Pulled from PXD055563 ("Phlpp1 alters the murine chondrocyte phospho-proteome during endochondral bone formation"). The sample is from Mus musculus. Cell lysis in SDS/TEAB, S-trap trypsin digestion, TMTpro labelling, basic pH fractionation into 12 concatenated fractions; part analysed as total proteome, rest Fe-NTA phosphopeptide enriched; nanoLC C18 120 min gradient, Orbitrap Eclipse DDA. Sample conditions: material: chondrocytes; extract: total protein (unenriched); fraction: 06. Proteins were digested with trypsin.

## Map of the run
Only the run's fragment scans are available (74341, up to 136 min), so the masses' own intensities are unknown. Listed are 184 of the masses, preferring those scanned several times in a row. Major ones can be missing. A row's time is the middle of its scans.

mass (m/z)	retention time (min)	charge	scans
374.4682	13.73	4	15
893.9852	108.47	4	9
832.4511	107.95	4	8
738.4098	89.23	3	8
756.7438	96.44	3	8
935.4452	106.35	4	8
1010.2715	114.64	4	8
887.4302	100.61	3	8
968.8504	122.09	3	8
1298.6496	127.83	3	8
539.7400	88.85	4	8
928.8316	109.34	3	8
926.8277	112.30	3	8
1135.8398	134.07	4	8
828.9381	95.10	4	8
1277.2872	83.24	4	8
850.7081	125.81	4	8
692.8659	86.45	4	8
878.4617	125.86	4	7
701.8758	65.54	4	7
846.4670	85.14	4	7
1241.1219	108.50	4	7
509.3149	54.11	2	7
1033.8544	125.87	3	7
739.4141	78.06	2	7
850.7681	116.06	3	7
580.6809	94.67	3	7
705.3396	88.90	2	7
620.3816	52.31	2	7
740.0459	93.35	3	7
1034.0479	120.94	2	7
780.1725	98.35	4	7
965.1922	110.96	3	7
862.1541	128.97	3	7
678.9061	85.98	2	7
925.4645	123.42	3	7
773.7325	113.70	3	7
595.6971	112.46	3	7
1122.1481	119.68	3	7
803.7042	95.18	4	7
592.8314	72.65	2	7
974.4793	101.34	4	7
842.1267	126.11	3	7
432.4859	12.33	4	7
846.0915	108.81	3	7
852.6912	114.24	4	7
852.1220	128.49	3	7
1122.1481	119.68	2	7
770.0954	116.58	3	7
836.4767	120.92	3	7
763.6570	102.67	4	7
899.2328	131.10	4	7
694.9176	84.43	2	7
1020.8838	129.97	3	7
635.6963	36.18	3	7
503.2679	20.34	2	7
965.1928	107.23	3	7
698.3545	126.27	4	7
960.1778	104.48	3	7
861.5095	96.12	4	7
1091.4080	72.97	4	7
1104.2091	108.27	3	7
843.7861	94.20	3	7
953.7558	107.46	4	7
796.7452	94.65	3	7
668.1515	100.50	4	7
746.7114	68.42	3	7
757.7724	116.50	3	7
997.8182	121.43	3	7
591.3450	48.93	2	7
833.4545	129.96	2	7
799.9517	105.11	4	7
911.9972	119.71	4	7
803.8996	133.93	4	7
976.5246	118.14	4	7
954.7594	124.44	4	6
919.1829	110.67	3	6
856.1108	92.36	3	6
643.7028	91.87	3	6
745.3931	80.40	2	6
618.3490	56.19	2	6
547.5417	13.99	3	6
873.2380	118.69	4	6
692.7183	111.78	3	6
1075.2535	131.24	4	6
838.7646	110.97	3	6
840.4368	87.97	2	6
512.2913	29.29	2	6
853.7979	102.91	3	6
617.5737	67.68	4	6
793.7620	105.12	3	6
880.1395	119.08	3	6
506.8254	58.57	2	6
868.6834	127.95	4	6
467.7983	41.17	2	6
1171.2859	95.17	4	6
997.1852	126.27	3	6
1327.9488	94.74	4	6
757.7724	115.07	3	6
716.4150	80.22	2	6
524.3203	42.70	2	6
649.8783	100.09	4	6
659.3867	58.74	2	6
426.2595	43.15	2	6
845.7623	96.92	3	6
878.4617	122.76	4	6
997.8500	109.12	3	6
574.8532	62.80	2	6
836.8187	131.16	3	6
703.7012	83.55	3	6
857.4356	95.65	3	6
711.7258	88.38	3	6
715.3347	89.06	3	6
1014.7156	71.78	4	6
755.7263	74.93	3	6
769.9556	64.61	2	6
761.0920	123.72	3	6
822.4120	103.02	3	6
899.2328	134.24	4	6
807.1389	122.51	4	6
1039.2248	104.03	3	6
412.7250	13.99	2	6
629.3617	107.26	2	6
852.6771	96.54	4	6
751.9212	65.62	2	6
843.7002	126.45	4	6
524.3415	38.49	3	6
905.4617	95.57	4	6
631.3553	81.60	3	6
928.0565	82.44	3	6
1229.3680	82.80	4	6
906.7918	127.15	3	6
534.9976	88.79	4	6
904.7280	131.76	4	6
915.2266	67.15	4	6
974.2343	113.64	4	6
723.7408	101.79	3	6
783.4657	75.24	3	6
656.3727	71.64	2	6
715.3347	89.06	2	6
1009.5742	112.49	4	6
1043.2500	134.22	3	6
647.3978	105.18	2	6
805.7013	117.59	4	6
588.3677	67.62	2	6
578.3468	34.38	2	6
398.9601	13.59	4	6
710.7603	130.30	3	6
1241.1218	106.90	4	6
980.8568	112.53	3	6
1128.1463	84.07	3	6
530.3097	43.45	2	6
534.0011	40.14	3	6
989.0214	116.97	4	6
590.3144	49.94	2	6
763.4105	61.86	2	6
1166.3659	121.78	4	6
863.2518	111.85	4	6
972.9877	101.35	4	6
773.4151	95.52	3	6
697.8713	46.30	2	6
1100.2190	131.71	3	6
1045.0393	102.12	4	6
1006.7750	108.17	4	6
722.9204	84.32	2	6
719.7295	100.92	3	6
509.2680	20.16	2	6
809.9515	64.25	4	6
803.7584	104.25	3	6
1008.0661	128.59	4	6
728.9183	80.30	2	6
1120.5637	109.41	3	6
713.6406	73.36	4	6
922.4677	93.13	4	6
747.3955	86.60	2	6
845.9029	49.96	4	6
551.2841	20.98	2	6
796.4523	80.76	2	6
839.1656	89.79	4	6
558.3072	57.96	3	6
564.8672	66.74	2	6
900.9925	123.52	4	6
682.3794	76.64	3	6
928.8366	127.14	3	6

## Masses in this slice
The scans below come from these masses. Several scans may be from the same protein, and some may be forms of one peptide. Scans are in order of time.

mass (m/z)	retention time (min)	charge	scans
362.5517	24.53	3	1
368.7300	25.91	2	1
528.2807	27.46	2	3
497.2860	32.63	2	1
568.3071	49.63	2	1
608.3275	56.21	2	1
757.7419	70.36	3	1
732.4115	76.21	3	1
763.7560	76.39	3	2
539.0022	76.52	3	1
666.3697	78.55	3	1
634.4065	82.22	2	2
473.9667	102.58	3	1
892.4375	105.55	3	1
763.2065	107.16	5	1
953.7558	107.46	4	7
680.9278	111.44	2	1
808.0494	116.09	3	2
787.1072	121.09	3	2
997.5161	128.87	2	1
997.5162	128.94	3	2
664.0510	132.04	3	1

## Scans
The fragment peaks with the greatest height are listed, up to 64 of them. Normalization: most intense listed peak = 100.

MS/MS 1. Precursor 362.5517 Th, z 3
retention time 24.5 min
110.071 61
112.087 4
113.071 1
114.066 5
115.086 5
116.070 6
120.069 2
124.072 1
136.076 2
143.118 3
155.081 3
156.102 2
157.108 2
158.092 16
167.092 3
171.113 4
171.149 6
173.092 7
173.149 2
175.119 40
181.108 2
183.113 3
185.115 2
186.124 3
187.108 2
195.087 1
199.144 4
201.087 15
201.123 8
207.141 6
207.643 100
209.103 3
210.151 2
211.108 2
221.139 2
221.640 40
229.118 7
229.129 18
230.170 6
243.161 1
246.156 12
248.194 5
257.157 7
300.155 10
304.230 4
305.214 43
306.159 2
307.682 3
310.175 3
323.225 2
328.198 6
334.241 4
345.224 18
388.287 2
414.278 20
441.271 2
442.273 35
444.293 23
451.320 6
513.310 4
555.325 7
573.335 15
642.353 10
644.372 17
Ions assigned: y1 +R at 175.119, y2 +A at 246.156, y3 +V at 345.224, y4 +V at 444.293, y5 +E at 573.335, y6 +A at 644.372, b1 +(tmtpro)-H at 442.273, b1 2+ at 221.640, b2 +A at 513.310, b2 2+ at 257.157, b3 +E at 642.353, y1-H2O at 157.108, y1-NH3 at 158.092, y2-NH3 at 229.129, y3-NH3 at 328.198, y5-H2O at 555.325, a1 at 414.278, internal VA-CO at 143.118, internal VA at 171.113, internal VV-CO at 171.149, internal AE-CO at 173.092, internal VV at 199.144, internal AE at 201.087, internal EV-CO at 201.123, internal EV-H2O at 211.108, internal EV at 229.118, internal AEV at 300.155, Imm-H at 110.071, Imm-R-NH3 at 112.087, intact tag at 305.214
Interpretation: (tmtpro)-HAEVVAR (99%)
From: Na(+)/H(+) exchange regulatory cofactor NHE-RF (Nherf2, A0A0R4IZX2)

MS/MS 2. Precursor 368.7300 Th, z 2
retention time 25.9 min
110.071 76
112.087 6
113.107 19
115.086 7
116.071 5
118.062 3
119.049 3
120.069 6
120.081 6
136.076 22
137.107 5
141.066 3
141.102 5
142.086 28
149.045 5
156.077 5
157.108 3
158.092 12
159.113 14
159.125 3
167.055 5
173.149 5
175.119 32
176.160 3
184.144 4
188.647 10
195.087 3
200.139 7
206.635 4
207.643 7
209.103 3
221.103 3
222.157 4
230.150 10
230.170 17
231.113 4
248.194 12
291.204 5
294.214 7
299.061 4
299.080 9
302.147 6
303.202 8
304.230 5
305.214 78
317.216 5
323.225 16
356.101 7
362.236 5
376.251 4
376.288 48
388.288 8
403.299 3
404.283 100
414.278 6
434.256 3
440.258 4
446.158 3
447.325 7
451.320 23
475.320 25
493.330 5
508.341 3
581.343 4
Ions assigned: nothing assigned
Interpretation: no reliable match

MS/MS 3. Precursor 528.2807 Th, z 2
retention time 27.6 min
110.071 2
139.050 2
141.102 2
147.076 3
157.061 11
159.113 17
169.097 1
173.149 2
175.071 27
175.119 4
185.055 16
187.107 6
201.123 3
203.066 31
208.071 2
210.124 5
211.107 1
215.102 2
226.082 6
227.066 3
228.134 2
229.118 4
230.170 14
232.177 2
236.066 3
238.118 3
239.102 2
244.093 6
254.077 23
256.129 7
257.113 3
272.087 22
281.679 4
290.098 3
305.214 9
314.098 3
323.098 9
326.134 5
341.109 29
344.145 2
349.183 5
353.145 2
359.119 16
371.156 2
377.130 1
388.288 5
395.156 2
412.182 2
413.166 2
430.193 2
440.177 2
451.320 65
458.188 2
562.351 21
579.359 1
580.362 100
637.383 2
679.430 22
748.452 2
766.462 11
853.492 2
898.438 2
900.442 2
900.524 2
Ions assigned: y1 +K(tmtpro) at 451.320, y2 +E at 580.362, y3 +V at 679.430, y4 +S at 766.462, y5 +S at 853.492, b2 +DS at 203.066, b3 +S at 290.098, b4 +S at 377.130, y2-H2O at 562.351, y4-H2O at 748.452, b2-H2O at 185.055, b3-H2O at 272.087, b4-H2O at 359.119, b5-H2O at 458.188, a2 at 175.071, internal SV-CO at 159.113, internal SV-H2O at 169.097, internal SV at 187.107, internal VE-CO at 201.123, internal VE-H2O at 211.107, internal VE at 229.118, intact tag at 305.214
Interpretation: DSSSVEK(tmtpro) (98%)
From: Heterogeneous nuclear ribonucleoprotein A/B (Hnrnpab, Q99020)

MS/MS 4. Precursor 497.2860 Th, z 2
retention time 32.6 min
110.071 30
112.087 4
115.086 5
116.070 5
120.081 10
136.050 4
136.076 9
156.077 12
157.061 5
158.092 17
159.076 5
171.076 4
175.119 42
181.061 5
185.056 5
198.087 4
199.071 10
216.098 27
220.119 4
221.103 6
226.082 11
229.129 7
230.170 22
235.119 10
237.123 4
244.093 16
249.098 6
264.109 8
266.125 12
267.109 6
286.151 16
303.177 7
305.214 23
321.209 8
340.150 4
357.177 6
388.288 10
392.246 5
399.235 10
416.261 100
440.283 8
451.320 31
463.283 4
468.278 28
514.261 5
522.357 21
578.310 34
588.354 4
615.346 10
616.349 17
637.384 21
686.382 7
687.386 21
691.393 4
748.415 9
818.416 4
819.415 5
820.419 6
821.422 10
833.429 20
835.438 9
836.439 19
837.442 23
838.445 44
Ions assigned: y1 +R at 175.119, y3 +GA at 303.177, y4 +I at 416.261, b1 +(tmtpro)-S at 392.246, b2 +A at 463.283, b3 +D at 578.310, b4 +I at 691.393, b5 +G at 748.415, y1-NH3 at 158.092, y2-NH3 at 229.129, y3-NH3 at 286.151, y4-NH3 at 399.235, y5-NH3 at 514.261, internal ADIG at 357.177, Imm-R-NH3 at 112.087, intact tag at 305.214
Interpretation: (tmtpro)-SADIGAR (95%)
From: Centrosomal protein of 170 kDa (Cep170, Q6A065) (or a close relative)

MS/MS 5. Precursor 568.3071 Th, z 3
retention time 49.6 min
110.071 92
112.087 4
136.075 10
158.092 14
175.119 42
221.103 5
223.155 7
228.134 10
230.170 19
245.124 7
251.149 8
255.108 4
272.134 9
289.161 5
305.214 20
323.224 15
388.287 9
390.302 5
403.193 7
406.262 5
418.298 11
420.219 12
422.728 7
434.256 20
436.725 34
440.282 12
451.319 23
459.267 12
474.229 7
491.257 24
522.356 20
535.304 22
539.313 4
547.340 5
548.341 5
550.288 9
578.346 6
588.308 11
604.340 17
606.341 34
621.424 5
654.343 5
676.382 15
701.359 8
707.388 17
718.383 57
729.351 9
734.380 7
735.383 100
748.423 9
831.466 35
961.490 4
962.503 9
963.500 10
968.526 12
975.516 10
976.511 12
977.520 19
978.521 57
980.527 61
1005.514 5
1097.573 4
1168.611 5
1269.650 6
Ions assigned: y1 +R at 175.119, y4 +GTS at 420.219, y5 +A at 491.257, y6 +L at 604.340, y7 +N at 718.383, y8 +L at 831.466, y9 +H at 968.526, y10 +E at 1097.573, y11 +A at 1168.611, y12 +T at 1269.650, b1 +(tmtpro)-E at 434.256, b2 +T at 535.304, b3 +A at 606.341, b4 +E at 735.383, b5 2+ +H at 436.725, b7 2+ +LN at 550.288, y1-NH3 at 158.092, y2-NH3 at 245.124, y4-NH3 at 403.193, y5-NH3 at 474.229, y7-NH3 at 701.359, a1 at 406.262, a3 at 578.346, a4 at 707.388, internal HL-CO at 223.155, internal LN at 228.134, internal HL at 251.149, Imm-H at 110.071, Imm-R-NH3 at 112.087, intact tag at 305.214
Interpretation: (tmtpro)-ETAEHLNLAGTSR (99%)
From: Liprin-beta-1 (Ppfibp1, Q8C8U0)

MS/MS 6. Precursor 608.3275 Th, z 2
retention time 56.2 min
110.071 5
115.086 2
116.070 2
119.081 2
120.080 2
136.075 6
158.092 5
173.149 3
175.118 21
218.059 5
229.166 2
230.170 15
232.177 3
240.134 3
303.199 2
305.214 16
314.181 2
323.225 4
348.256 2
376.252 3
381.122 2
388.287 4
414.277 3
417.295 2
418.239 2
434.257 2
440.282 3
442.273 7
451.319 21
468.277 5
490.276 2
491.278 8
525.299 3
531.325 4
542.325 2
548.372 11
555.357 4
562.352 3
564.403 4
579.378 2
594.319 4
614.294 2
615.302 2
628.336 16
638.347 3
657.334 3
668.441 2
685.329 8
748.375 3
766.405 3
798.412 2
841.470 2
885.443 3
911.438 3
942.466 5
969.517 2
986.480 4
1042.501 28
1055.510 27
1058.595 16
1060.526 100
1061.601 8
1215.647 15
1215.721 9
Ions assigned: y1 +R at 175.118, y4 +SGV at 418.239, y5 +L at 531.325, y7 +GC(cam) at 748.375, b1 +(tmtpro)-Y at 468.277, b2 +G at 525.299, b3 +C(cam) at 685.329, b4 +L at 798.412, b5 +S at 885.443, b6 +G at 942.466, y1-NH3 at 158.092, y3-NH3 at 314.181, a1 at 440.282, a3 at 657.334, precursor at 1215.647, Imm-Y at 136.075, intact tag at 305.214
Interpretation: (tmtpro)-YGC(cam)LSGVR (99%)
From: Protein RCC2 (Rcc2, Q8BK67)

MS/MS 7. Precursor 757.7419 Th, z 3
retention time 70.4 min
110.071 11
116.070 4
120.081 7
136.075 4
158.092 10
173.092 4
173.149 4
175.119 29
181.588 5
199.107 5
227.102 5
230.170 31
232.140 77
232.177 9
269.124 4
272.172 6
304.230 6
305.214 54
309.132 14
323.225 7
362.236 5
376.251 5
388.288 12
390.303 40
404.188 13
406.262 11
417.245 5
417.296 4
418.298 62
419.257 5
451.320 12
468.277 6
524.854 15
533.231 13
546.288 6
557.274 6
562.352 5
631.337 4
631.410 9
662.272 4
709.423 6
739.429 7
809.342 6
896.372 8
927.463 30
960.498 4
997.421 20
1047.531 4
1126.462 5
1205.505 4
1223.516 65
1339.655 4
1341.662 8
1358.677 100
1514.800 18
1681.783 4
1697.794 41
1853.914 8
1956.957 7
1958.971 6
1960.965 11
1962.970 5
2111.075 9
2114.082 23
Ions assigned: y1 +R at 175.119, y2 +G at 232.140, y4 +GD at 404.188, y5 +E at 533.231, y6 +E at 662.272, y7 +F at 809.342, y8 +S at 896.372, y9 +T at 997.421, y10 +E at 1126.462, y11 +P at 1223.516, y14 +PTK(tmtpro) at 1853.914, y14 2+ at 927.463, b1 +(tmtpro)-L at 418.298, b4 2+ +PTK(tmtpro) at 524.854, y1-NH3 at 158.092, y11-H2O at 1205.505, a1 at 390.303, internal PT at 199.107, internal PE at 227.102, internal PTK(tmtpro) at 631.410, Imm-F at 120.081, intact tag at 305.214
Interpretation: (tmtpro)-LPTK(tmtpro)PETSFEEGDGR (99%)
From: Liprin-beta-1 (Ppfibp1, Q8C8U0)

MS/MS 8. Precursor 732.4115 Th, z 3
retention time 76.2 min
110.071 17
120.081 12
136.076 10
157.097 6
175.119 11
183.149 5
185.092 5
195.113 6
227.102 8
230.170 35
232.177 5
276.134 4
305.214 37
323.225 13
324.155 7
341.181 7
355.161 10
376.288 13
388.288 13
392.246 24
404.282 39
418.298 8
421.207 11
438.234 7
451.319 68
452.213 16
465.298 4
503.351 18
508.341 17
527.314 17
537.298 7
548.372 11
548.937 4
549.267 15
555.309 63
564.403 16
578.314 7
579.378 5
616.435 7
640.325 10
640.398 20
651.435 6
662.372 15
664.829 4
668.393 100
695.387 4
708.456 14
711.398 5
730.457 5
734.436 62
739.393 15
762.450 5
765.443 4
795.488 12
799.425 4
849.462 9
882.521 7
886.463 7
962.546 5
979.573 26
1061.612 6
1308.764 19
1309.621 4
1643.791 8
Ions assigned: y1 +K(tmtpro) at 451.319, y2 +L at 564.403, y3 +S at 651.435, y4 +G at 708.456, y5 +S at 795.488, y6 +S at 882.521, y7 +P at 979.573, b1 +(tmtpro)-S at 392.246, b2 +Y at 555.309, b3 +L at 668.393, b4 +P at 765.443, y7-NH3 at 962.546, b2-H2O at 537.298, a2 at 527.314, a3 at 640.398, internal PS-CO at 157.097, internal PS at 185.092, internal PP at 195.113, internal PE at 227.102, internal PPE at 324.155, internal PEQ at 355.161, internal PPPE at 421.207, internal PPEQ at 452.213, internal PPPEQ at 549.267, Imm-Y at 136.076, intact tag at 305.214
Interpretation: (tmtpro)-SYLPPPEQPSSGSLK(tmtpro) (99%)
From: RNA-binding protein 26 (Rbm26, Q6NZN0)
Probably mixed in: (tmtpro)-VVLDPEGK(tmtpro)/2 at m/z 732.95, with b2 at 503.351, y2 at 508.341, b3 at 616.435, y4 at 734.436, y5 at 849.462, y7 at 1061.612

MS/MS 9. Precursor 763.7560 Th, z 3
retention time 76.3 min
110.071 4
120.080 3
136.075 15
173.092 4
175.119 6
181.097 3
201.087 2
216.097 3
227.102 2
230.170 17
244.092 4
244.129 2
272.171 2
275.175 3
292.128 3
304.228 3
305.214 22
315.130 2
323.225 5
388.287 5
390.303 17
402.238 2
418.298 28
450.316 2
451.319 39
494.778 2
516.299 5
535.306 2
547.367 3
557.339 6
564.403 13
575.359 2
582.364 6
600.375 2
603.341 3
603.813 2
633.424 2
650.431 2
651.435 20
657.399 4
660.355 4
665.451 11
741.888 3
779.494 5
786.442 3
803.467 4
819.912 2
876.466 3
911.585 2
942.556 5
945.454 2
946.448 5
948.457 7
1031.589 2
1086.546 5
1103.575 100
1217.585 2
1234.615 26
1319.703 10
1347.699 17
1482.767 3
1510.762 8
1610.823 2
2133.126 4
Ions assigned: y1 +K(tmtpro) at 451.319, y2 +L at 564.403, y3 +S at 651.435, y4 +Q at 779.494, y5 +Y at 942.556, b2 +(tmtpro)-RN at 575.359, b4 +VE at 803.467, b4 2+ at 402.238, b6 2+ +GQ at 494.778, b7 +D at 1103.575, b8 +M at 1234.615, b9 +L at 1347.699, b10 +Y at 1510.762, b11 2+ +Q at 819.912, y3-H2O at 633.424, b3-NH3 at 657.399, b4-NH3 at 786.442, b7-NH3 at 1086.546, b8-NH3 at 1217.585, a2 at 547.367, a9 at 1319.703, a10 at 1482.767, internal QS at 216.097, internal QD at 244.092, internal YQ at 292.128, internal EGQ at 315.130, Imm-Y at 136.075, intact tag at 305.214
Interpretation: (tmtpro)-RNVEGQDMLYQSLK(tmtpro) (99%)
From: AP-2 complex subunit beta (Ap2b1, Q9DBG3) (or a close relative)

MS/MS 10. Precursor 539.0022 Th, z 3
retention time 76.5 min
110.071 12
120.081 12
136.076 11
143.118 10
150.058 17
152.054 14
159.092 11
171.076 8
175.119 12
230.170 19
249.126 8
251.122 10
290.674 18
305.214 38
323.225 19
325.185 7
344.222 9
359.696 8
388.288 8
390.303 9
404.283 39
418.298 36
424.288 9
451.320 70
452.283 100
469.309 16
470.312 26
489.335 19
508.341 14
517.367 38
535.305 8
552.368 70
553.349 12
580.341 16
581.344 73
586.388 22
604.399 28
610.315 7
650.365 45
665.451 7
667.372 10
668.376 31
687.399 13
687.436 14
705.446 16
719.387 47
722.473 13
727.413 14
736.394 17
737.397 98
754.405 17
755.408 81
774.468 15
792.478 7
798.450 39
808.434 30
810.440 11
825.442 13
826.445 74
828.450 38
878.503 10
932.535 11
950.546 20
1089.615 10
Ions assigned: y1 +K(tmtpro) at 451.320, y2 +T at 552.368, y3 +L at 665.451, y4 +G at 722.473, b1 +(tmtpro)-V at 404.283, b2 +L at 517.367, b3 +S at 604.399, b4 +T at 705.446, b5 +S at 792.478, b7 +TG at 950.546, b3-H2O at 586.388, b4-H2O at 687.436, b5-H2O at 774.468, b7-H2O at 932.535, intact tag at 305.214
Interpretation: (tmtpro)-VLSTSTGLTK(tmtpro) (99%)
From: RNA-binding protein 26 (Rbm26, Q6NZN0)

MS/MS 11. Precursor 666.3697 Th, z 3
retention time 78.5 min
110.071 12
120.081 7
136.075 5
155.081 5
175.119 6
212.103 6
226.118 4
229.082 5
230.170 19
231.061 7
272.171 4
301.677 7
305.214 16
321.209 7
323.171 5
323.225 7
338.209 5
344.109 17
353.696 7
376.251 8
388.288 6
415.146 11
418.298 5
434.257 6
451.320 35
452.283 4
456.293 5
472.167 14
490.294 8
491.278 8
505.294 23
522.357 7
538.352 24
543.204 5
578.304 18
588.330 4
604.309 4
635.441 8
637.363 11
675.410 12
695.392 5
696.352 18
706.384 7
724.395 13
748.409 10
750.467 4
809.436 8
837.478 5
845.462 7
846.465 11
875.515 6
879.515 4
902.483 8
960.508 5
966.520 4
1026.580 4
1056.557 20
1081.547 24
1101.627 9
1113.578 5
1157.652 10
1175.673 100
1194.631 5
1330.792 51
Ions assigned: y1 +K(tmtpro) at 451.320, y2 +S at 538.352, y3 +H at 675.410, y3 2+ at 338.209, b1 +(tmtpro)-A at 376.251, b2 +N at 490.294, b3 +F at 637.363, b4 +S at 724.395, b5 +L at 837.478, b6 +E at 966.520, b7 +D at 1081.547, b8 +I at 1194.631, b4-H2O at 706.384, Imm-H at 110.071, Imm-F at 120.081, intact tag at 305.214
Interpretation: (tmtpro)-ANFSLEDIQHSK(tmtpro) (99%)
From: 3-keto-steroid reductase/17-beta-hydroxysteroid dehydrogenase 7 (Hsd17b7, O88736)

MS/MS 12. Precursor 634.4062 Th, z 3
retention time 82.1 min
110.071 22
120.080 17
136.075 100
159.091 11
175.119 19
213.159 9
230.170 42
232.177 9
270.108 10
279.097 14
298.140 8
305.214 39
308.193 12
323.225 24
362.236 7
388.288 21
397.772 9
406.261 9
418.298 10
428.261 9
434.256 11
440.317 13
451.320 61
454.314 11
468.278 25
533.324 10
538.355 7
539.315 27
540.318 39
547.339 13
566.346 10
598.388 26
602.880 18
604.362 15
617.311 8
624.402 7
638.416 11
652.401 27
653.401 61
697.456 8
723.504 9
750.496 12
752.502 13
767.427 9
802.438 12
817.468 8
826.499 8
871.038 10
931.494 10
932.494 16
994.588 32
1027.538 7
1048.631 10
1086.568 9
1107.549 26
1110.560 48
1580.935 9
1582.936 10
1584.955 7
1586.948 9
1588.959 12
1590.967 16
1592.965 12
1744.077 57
Ions assigned: y1 +K(tmtpro) at 451.320, y2 +F at 598.388, y3 +V at 697.456, y4 +E at 826.499, y6 +PA at 994.588, b1 +(tmtpro)-G at 362.236, b2 2+ +K(tmtpro) at 397.772, b3 2+ +L at 454.314, b5 2+ +PA at 538.355, b6 2+ +E at 602.880, Imm-F at 120.080, intact tag at 305.214
Interpretation: (tmtpro)-GK(tmtpro)LPAEVFK(tmtpro) (99%)
From: Bifunctional polynucleotide phosphatase/kinase (Pnkp, Q9JLV6)

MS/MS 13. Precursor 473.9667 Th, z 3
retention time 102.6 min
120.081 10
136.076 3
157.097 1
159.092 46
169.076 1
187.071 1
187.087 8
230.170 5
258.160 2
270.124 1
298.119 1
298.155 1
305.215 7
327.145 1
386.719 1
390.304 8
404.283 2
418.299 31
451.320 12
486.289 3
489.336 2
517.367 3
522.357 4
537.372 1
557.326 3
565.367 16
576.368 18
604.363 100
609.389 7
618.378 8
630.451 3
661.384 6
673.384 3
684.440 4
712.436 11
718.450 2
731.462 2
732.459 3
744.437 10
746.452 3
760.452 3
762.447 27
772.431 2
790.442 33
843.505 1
Ions assigned: y1 +K(tmtpro) at 451.320, y2 +A at 522.357, y3 +S at 609.389, b1 +(tmtpro)-I at 418.299, b2 +F at 565.367, b3 +F at 712.436, a1 at 390.304, a2 at 537.372, a3 at 684.440, Imm-F at 120.081, intact tag at 305.215
Interpretation: (tmtpro)-IFFVSAK(tmtpro) (98%)
From: Mitofusin-1 (Mfn1, Q811U4) (or a close relative)

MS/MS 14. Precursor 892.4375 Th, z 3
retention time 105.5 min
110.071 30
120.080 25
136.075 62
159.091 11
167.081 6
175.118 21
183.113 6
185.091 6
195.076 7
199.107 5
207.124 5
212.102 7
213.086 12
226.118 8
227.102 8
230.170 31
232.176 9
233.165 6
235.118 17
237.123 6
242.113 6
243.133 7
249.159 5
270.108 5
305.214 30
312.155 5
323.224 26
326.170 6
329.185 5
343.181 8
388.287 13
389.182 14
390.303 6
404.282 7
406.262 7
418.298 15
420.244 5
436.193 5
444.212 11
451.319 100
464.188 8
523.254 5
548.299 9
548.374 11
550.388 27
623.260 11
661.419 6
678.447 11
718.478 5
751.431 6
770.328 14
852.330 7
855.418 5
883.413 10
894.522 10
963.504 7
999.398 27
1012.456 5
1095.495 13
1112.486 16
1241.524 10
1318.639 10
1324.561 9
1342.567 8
Ions assigned: y1 +K(tmtpro) at 451.319, y2 +V at 550.388, y3 +Q at 678.447, y5 +SE at 894.522, b4 at 464.188, b7 +LC(cam)D at 852.330, b8 +F at 999.398, b9 +I at 1112.486, b10 +E at 1241.524, b11 +T at 1342.567, y3-NH3 at 661.419, b11-H2O at 1324.561, a4 at 436.193, internal DP-CO at 185.091, internal PH-CO at 207.124, internal DP at 213.086, internal PH at 235.118, internal IE at 243.133, internal PHLC(cam)D at 623.260, internal PHLC(cam)DF at 770.328, Imm-H at 110.071, Imm-F at 120.080, Imm-Y at 136.075, intact tag at 305.214
Interpretation: NDPHLC(cam)DFIETYYLSEQVK(tmtpro) (99%)
From: Ferritin heavy chain (Fth1, P09528)

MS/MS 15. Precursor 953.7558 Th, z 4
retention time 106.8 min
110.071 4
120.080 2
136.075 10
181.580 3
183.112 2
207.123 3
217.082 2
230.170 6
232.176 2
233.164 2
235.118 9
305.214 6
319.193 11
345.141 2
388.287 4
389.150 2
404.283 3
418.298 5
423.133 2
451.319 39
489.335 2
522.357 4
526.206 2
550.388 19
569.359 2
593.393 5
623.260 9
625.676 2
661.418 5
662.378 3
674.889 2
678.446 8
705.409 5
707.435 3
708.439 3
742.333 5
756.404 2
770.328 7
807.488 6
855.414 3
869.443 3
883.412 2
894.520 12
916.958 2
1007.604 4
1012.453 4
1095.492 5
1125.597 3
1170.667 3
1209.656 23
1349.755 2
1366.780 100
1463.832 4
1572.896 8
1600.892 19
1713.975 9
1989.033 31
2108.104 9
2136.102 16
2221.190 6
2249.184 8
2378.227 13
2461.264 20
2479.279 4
Compared with scan 14, the neutral mass is about 1136.70 Da heavier. Shared peaks include that scan's y1, y2, y3 and y5. Moved by the same mass: scan 14's b4 to 1600.892 (b9 here), b7 to 1989.033 (b12 here), b8 to 2136.102 (b13 here), b9 to 2249.184 (b14 here), b10 to 2378.227 (b15 here).
Ions assigned: y1 +K(tmtpro) at 451.319, y2 +V at 550.388, y3 +Q at 678.446, y4 +E at 807.488, y5 +S at 894.520, y6 +L at 1007.604, y7 +Y at 1170.667, b1 +(tmtpro)-L at 418.298, b2 +A at 489.335, b4 +TD at 705.409, b5 2+ +K(tmtpro) at 569.359, b7 +ND at 1366.780, b8 +P at 1463.832, b9 +H at 1600.892, b10 +L at 1713.975, b12 +C(cam)D at 1989.033, b13 +F at 2136.102, b14 +I at 2249.184, b15 +E at 2378.227, b16 +T at 2479.279, y3-NH3 at 661.418, b7-NH3 at 1349.755, b7-H2O 2+ at 674.889, b16-H2O at 2461.264, a9 at 1572.896, a13 at 2108.104, a14 at 2221.190, internal PH-CO at 207.123, internal TD at 217.082, internal PH at 235.118, internal SEQ at 345.141, internal LC(cam)D at 389.150, internal C(cam)DF at 423.133, internal HLC(cam)D at 526.206, internal PHLC(cam)D at 623.260, internal DK(tmtpro)N at 662.378, internal PHLC(cam)DF at 770.328, Imm-H at 110.071, Imm-F at 120.080, Imm-Y at 136.075, intact tag at 305.214
Interpretation: (tmtpro)-LATDK(tmtpro)NDPHLC(cam)DFIETYYLSEQVK(tmtpro) (99%)
From: Ferritin heavy chain (Fth1, P09528)

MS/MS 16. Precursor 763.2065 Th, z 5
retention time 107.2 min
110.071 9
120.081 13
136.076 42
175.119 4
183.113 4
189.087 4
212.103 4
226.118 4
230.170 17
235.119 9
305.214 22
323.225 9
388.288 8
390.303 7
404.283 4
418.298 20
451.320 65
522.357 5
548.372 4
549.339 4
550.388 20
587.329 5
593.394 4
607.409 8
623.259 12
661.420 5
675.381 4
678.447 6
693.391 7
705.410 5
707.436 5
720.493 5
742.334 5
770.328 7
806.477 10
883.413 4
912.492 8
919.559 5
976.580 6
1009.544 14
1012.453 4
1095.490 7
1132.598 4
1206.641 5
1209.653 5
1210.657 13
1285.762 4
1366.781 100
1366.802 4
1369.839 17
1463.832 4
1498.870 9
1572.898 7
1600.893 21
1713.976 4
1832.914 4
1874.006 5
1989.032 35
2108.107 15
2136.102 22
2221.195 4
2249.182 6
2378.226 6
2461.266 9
The same neutral mass as scan 15, at another charge and at about the same time. Recurring here: scan 15's b10, b12, b13, b14, b15, y1, y2 and y3.
Ions assigned: y1 +K(tmtpro) at 451.320, y2 +V at 550.388, y3 +Q at 678.447, y12 2+ at 912.492, b1 +(tmtpro)-L at 418.298, b4 +ATD at 705.410, b7 +K(tmtpro)ND at 1366.781, b8 +P at 1463.832, b9 +H at 1600.893, b10 +L at 1713.976, b11 +C(cam) at 1874.006, b12 +D at 1989.032, b13 +F at 2136.102, b14 +I at 2249.182, b15 +E at 2378.226, y3-NH3 at 661.420, b7-NH3 2+ at 675.381, b16-H2O at 2461.266, a1 at 390.303, a9 at 1572.898, a13 at 2108.107, a14 at 2221.195, internal PH at 235.119, internal PHLC(cam)D at 623.259, internal PHLC(cam)DF at 770.328, Imm-H at 110.071, Imm-F at 120.081, Imm-Y at 136.076, intact tag at 305.214
Interpretation: (tmtpro)-LATDK(tmtpro)NDPHLC(cam)DFIETYYLSEQVK(tmtpro) (99%)
From: Ferritin heavy chain (Fth1, P09528)

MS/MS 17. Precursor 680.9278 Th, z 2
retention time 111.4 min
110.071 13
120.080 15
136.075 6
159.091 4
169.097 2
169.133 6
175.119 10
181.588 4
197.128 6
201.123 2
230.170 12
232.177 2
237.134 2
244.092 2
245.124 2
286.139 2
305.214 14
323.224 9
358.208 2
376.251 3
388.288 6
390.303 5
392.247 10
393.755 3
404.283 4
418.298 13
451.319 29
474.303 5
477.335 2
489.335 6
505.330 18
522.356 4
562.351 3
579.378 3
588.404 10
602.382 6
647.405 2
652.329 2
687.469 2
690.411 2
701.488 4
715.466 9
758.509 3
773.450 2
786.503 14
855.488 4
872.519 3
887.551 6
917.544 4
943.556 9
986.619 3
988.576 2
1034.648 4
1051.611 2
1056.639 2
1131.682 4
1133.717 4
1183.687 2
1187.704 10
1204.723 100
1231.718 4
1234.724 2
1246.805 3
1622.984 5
Ions assigned: y1 +R at 175.119, y4 +VLS at 474.303, y7 +IGE at 773.450, y8 +V at 872.519, y9 +A at 943.556, b1 +(tmtpro)-L at 418.298, b2 +A at 489.335, b3 +V at 588.404, b4 +I at 701.488, b5 +G at 758.509, b6 +E at 887.551, b7 +V at 986.619, y2-NH3 at 245.124, y3-NH3 at 358.208, y8-NH3 at 855.488, a1 at 390.303, intact tag at 305.214
Interpretation: (tmtpro)-LAVIGEVLSR (99%)
From: Mitofusin-1 (Mfn1, Q811U4)
Probably mixed in: (tmtpro)-SIPLAMAPVFEQK(tmtpro)/3 at m/z 680.40, with y1 at 451.319, b2 at 505.330, y2 at 579.378, b3 at 602.382, b4 at 715.466, b5 at 786.503, b6 at 917.544, b7 at 988.576, y6 at 1051.611

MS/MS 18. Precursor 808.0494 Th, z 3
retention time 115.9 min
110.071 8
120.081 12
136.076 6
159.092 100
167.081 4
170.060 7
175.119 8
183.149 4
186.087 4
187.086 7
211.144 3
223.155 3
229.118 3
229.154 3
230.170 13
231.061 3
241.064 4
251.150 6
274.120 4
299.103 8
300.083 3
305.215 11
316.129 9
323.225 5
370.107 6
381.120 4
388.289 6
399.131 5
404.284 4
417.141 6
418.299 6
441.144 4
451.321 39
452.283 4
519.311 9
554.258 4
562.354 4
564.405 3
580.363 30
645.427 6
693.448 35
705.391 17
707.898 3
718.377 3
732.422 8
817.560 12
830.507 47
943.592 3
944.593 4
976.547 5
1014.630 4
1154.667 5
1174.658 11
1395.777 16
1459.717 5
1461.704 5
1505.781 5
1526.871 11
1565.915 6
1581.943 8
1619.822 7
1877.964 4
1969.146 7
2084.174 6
Ions assigned: y1 +K(tmtpro) at 451.321, y2 +E at 580.363, y3 +L at 693.448, y4 +H at 830.507, y5 +L at 943.592, y6 +A at 1014.630, y7 +C(cam) at 1174.658, y10 +AME at 1505.781, y11 +N at 1619.822, b2 +DD at 231.061, b3 +W at 417.141, y2-H2O at 562.354, b3-H2O at 399.131, internal NA at 186.087, internal LH-CO at 223.155, internal LH at 251.150, internal WE at 316.129, Imm-H at 110.071, Imm-W at 159.092, intact tag at 305.215, y5 isotope at 944.593
Interpretation: DDWESGLNAMEC(cam)ALHLEK(tmtpro) (99%)
From: Ferritin heavy chain (Fth1, P09528)

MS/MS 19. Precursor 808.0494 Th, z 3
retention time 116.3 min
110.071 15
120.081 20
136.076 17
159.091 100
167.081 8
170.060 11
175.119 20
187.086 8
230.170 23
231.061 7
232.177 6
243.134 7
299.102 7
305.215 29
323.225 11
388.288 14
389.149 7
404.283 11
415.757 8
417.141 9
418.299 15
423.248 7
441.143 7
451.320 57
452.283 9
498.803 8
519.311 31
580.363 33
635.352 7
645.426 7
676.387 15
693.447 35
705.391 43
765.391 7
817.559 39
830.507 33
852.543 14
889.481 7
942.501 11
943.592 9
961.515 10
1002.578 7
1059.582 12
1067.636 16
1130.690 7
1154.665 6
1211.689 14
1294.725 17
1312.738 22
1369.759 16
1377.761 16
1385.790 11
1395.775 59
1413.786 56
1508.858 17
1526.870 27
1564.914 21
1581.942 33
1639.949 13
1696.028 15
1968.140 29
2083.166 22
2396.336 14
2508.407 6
Same precursor as scan 18 and at about the same time. Shared peaks include scan 18's b2, b3, y1, y2, y3, y4 and y5.
Ions assigned: y1 +K(tmtpro) at 451.320, y2 +E at 580.363, y3 +L at 693.447, y4 +H at 830.507, y4 2+ at 415.757, y5 +L at 943.592, b2 +DD at 231.061, b3 +W at 417.141, a3 at 389.149, Imm-H at 110.071, Imm-W at 159.091, intact tag at 305.215
Interpretation: DDWESGLNAMEC(cam)ALHLEK(tmtpro) (90%)
From: Ferritin heavy chain (Fth1, P09528)

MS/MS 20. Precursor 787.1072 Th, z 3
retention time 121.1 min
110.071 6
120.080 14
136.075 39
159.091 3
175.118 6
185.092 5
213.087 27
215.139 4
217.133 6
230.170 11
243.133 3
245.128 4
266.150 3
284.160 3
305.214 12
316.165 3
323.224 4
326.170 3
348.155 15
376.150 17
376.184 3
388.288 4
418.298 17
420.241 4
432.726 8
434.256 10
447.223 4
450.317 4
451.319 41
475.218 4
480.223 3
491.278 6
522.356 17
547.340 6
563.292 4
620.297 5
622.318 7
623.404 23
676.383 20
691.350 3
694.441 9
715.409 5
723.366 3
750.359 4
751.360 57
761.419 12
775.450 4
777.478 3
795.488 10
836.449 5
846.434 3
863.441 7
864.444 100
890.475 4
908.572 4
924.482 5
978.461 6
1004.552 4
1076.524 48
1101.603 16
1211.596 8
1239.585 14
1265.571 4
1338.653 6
Ions assigned: y1 +K(tmtpro) at 451.319, y2 +A at 522.356, y3 +T at 623.404, y4 +A at 694.441, y5 +T at 795.488, y6 +L at 908.572, b1 +(tmtpro)-D at 420.241, b2 +A at 491.278, b3 +M at 622.318, b4 +E at 751.360, b5 +L at 864.444, b7 +PD at 1076.524, b8 +Y at 1239.585, b9 +V at 1338.653, y5-H2O at 777.478, b5-H2O at 846.434, a4 at 723.366, a5 at 836.449, a8 at 1211.596, internal PD-CO at 185.092, internal PD at 213.087, internal LT at 215.139, internal EL at 243.133, internal LPD at 326.170, internal PDY at 376.150, internal PDYV at 475.218, Imm-Y at 136.075, intact tag at 305.214
Interpretation: (tmtpro)-DAMELPDYVLLTATAK(tmtpro) (99%)
From: Liprin-beta-1 (Ppfibp1, Q8C8U0)

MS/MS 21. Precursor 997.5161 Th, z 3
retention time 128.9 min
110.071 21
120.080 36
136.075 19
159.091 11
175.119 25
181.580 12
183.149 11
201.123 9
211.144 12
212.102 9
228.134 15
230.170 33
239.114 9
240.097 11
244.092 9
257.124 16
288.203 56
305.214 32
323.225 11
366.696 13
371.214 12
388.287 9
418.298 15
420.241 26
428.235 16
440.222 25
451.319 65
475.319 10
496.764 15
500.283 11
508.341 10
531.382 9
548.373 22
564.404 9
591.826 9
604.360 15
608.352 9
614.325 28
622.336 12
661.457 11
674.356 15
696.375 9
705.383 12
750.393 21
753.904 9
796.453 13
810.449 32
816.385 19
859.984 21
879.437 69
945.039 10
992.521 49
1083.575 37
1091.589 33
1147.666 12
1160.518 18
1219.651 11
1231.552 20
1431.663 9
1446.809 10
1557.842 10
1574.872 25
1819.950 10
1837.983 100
Ions assigned: y1 +R at 175.119, y2 +L at 288.203, y4 +PD at 500.283, y5 +N at 614.325, y7 +SD at 816.385, y10 +TQD at 1160.518, y11 +A at 1231.552, y13 +SL at 1431.663, b3 +(tmtpro)-SET at 622.336, b4 +Q at 750.393, b5 +E at 879.437, b6 +L at 992.521, b7 +V at 1091.589, b8 +Q at 1219.651, intact tag at 305.214
Interpretation: (tmtpro)-SETQELVQQVLSLATQDSDNPDLR (99%)
From: AP-2 complex subunit beta (Ap2b1, Q9DBG3)

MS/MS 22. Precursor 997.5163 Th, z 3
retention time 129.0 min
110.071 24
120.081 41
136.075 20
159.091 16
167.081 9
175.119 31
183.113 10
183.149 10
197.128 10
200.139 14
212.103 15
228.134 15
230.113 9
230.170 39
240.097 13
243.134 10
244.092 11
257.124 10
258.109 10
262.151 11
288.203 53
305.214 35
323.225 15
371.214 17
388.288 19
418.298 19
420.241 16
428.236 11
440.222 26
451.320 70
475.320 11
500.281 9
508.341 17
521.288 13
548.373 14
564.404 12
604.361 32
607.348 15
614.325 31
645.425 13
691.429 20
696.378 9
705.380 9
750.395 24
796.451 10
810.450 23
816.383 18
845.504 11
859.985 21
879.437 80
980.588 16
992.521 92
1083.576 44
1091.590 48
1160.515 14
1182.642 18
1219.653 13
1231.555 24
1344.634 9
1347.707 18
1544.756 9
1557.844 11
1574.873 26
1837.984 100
Same precursor as scan 21 and at about the same time. Shared peaks include that scan's b8, y1, y2, y4, y5, y7, y10 and y11.
Ions assigned: y1 +R at 175.119, y2 +L at 288.203, y4 +PD at 500.281, y5 +N at 614.325, y7 +SD at 816.383, y10 +TQD at 1160.515, y11 +A at 1231.555, y12 +L at 1344.634, y14 +LS at 1544.756, b2 +(tmtpro)-SE at 521.288, b4 +TQ at 750.395, b5 +E at 879.437, b6 +L at 992.521, b7 +V at 1091.590, b8 +Q at 1219.653, b9 +Q at 1347.707, intact tag at 305.214
Interpretation: (tmtpro)-SETQELVQQVLSLATQDSDNPDLR (99%)
From: AP-2 complex subunit beta (Ap2b1, Q9DBG3)

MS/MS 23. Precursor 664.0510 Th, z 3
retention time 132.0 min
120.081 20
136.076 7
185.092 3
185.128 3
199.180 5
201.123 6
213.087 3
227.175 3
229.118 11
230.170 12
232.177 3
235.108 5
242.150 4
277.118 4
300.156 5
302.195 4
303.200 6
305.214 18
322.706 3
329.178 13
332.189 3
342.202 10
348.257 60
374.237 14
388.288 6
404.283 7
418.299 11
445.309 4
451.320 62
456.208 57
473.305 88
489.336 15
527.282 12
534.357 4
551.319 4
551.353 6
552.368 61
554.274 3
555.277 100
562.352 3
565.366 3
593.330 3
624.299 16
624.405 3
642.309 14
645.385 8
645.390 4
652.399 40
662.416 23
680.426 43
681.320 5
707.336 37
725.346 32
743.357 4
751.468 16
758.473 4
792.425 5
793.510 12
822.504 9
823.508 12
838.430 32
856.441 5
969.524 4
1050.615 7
Ions assigned: y1 +K(tmtpro) at 451.320, y2 +T at 552.368, y3 +Q at 680.426, y4 +I at 793.510, y8 2+ at 624.405, b1 +(tmtpro)-C(triox) at 456.208, b2 +V at 555.277, b3 +S at 642.309, b4 +T at 743.357, b5 +L at 856.441, b6 +L at 969.524, y2-H2O at 534.357, y3-H2O at 662.416, b3-H2O at 624.299, b4-H2O at 725.346, b5-H2O at 838.430, a2 at 527.282, internal LL-CO at 199.180, internal LD-CO at 201.123, internal LL at 227.175, internal LD at 229.118, internal IQ at 242.150, internal LLD at 342.202, intact tag at 305.214
Interpretation: (tmtpro)-C(triox)VSTLLDLIQTK(tmtpro) (90%)
From: AP-2 complex subunit beta (Ap2b1, Q9DBG3) (or a close relative)

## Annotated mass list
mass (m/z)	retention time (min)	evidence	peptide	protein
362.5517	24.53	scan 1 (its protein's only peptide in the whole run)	(tmtpro)-HAEVVAR	Nherf2 (rests on one peptide)
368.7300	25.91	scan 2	unknown	-
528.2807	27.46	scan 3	DSSSVEK(tmtpro)	Hnrnpab
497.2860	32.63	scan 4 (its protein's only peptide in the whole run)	(tmtpro)-SADIGAR	Cep170 (or a close relative) (rests on one peptide)
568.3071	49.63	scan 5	(tmtpro)-ETAEHLNLAGTSR	Ppfibp1
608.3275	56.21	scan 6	(tmtpro)-YGC(cam)LSGVR	Rcc2
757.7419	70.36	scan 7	(tmtpro)-LPTK(tmtpro)PETSFEEGDGR	Ppfibp1
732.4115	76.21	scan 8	(tmtpro)-SYLPPPEQPSSGSLK(tmtpro)	Rbm26
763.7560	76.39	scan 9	(tmtpro)-RNVEGQDMLYQSLK(tmtpro)	Ap2b1 (or a close relative)
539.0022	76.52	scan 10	(tmtpro)-VLSTSTGLTK(tmtpro)	Rbm26
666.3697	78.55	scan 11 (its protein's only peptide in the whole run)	(tmtpro)-ANFSLEDIQHSK(tmtpro)	Hsd17b7 (rests on one peptide)
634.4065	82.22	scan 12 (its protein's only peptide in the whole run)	(tmtpro)-GK(tmtpro)LPAEVFK(tmtpro)	Pnkp (rests on one peptide)
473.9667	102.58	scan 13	(tmtpro)-IFFVSAK(tmtpro)	Mfn1 (or a close relative)
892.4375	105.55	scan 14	NDPHLC(cam)DFIETYYLSEQVK(tmtpro)	Fth1
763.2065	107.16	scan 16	(tmtpro)-LATDK(tmtpro)NDPHLC(cam)DFIETYYLSEQVK(tmtpro)	Fth1
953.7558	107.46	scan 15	(tmtpro)-LATDK(tmtpro)NDPHLC(cam)DFIETYYLSEQVK(tmtpro)	Fth1
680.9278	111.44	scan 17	(tmtpro)-LAVIGEVLSR	Mfn1
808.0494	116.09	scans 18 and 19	DDWESGLNAMEC(cam)ALHLEK(tmtpro)	Fth1
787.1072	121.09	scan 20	(tmtpro)-DAMELPDYVLLTATAK(tmtpro)	Ppfibp1
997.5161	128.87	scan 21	(tmtpro)-SETQELVQQVLSLATQDSDNPDLR	Ap2b1
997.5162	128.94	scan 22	(tmtpro)-SETQELVQQVLSLATQDSDNPDLR	Ap2b1
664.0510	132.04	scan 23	(tmtpro)-C(triox)VSTLLDLIQTK(tmtpro)	Ap2b1 (or a close relative)

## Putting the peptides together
- Scans 5, 7 and 20: 3 peptides of Liprin-beta-1 (Ppfibp1, Q8C8U0). These scans cover residues 396-410, 510-522 and 843-858 of its 969 residues.
- Scans 8 and 10: 2 peptides of RNA-binding protein 26 (Rbm26, Q6NZN0). These scans cover residues 80-94 and 692-701 of its 1012 residues.
- Scans 9, 21, 22 and 23: 3 peptides of AP-2 complex subunit beta (Ap2b1, Q9DBG3). These scans cover residues 391-402, 497-520 and 879-892 of its 937 residues. 2 of the peptides could also come from a close relative.
- Scans 13 and 17: 2 peptides of Mitofusin-1 (Mfn1, Q811U4). These scans cover residues 64-73 and 280-286 of its 741 residues. 1 of the peptides could also come from a close relative.
- Scans 14, 15, 16, 18 and 19: 3 peptides of Ferritin heavy chain (Fth1, P09528). These scans cover residues 92-109 and 121-144 of its 182 residues.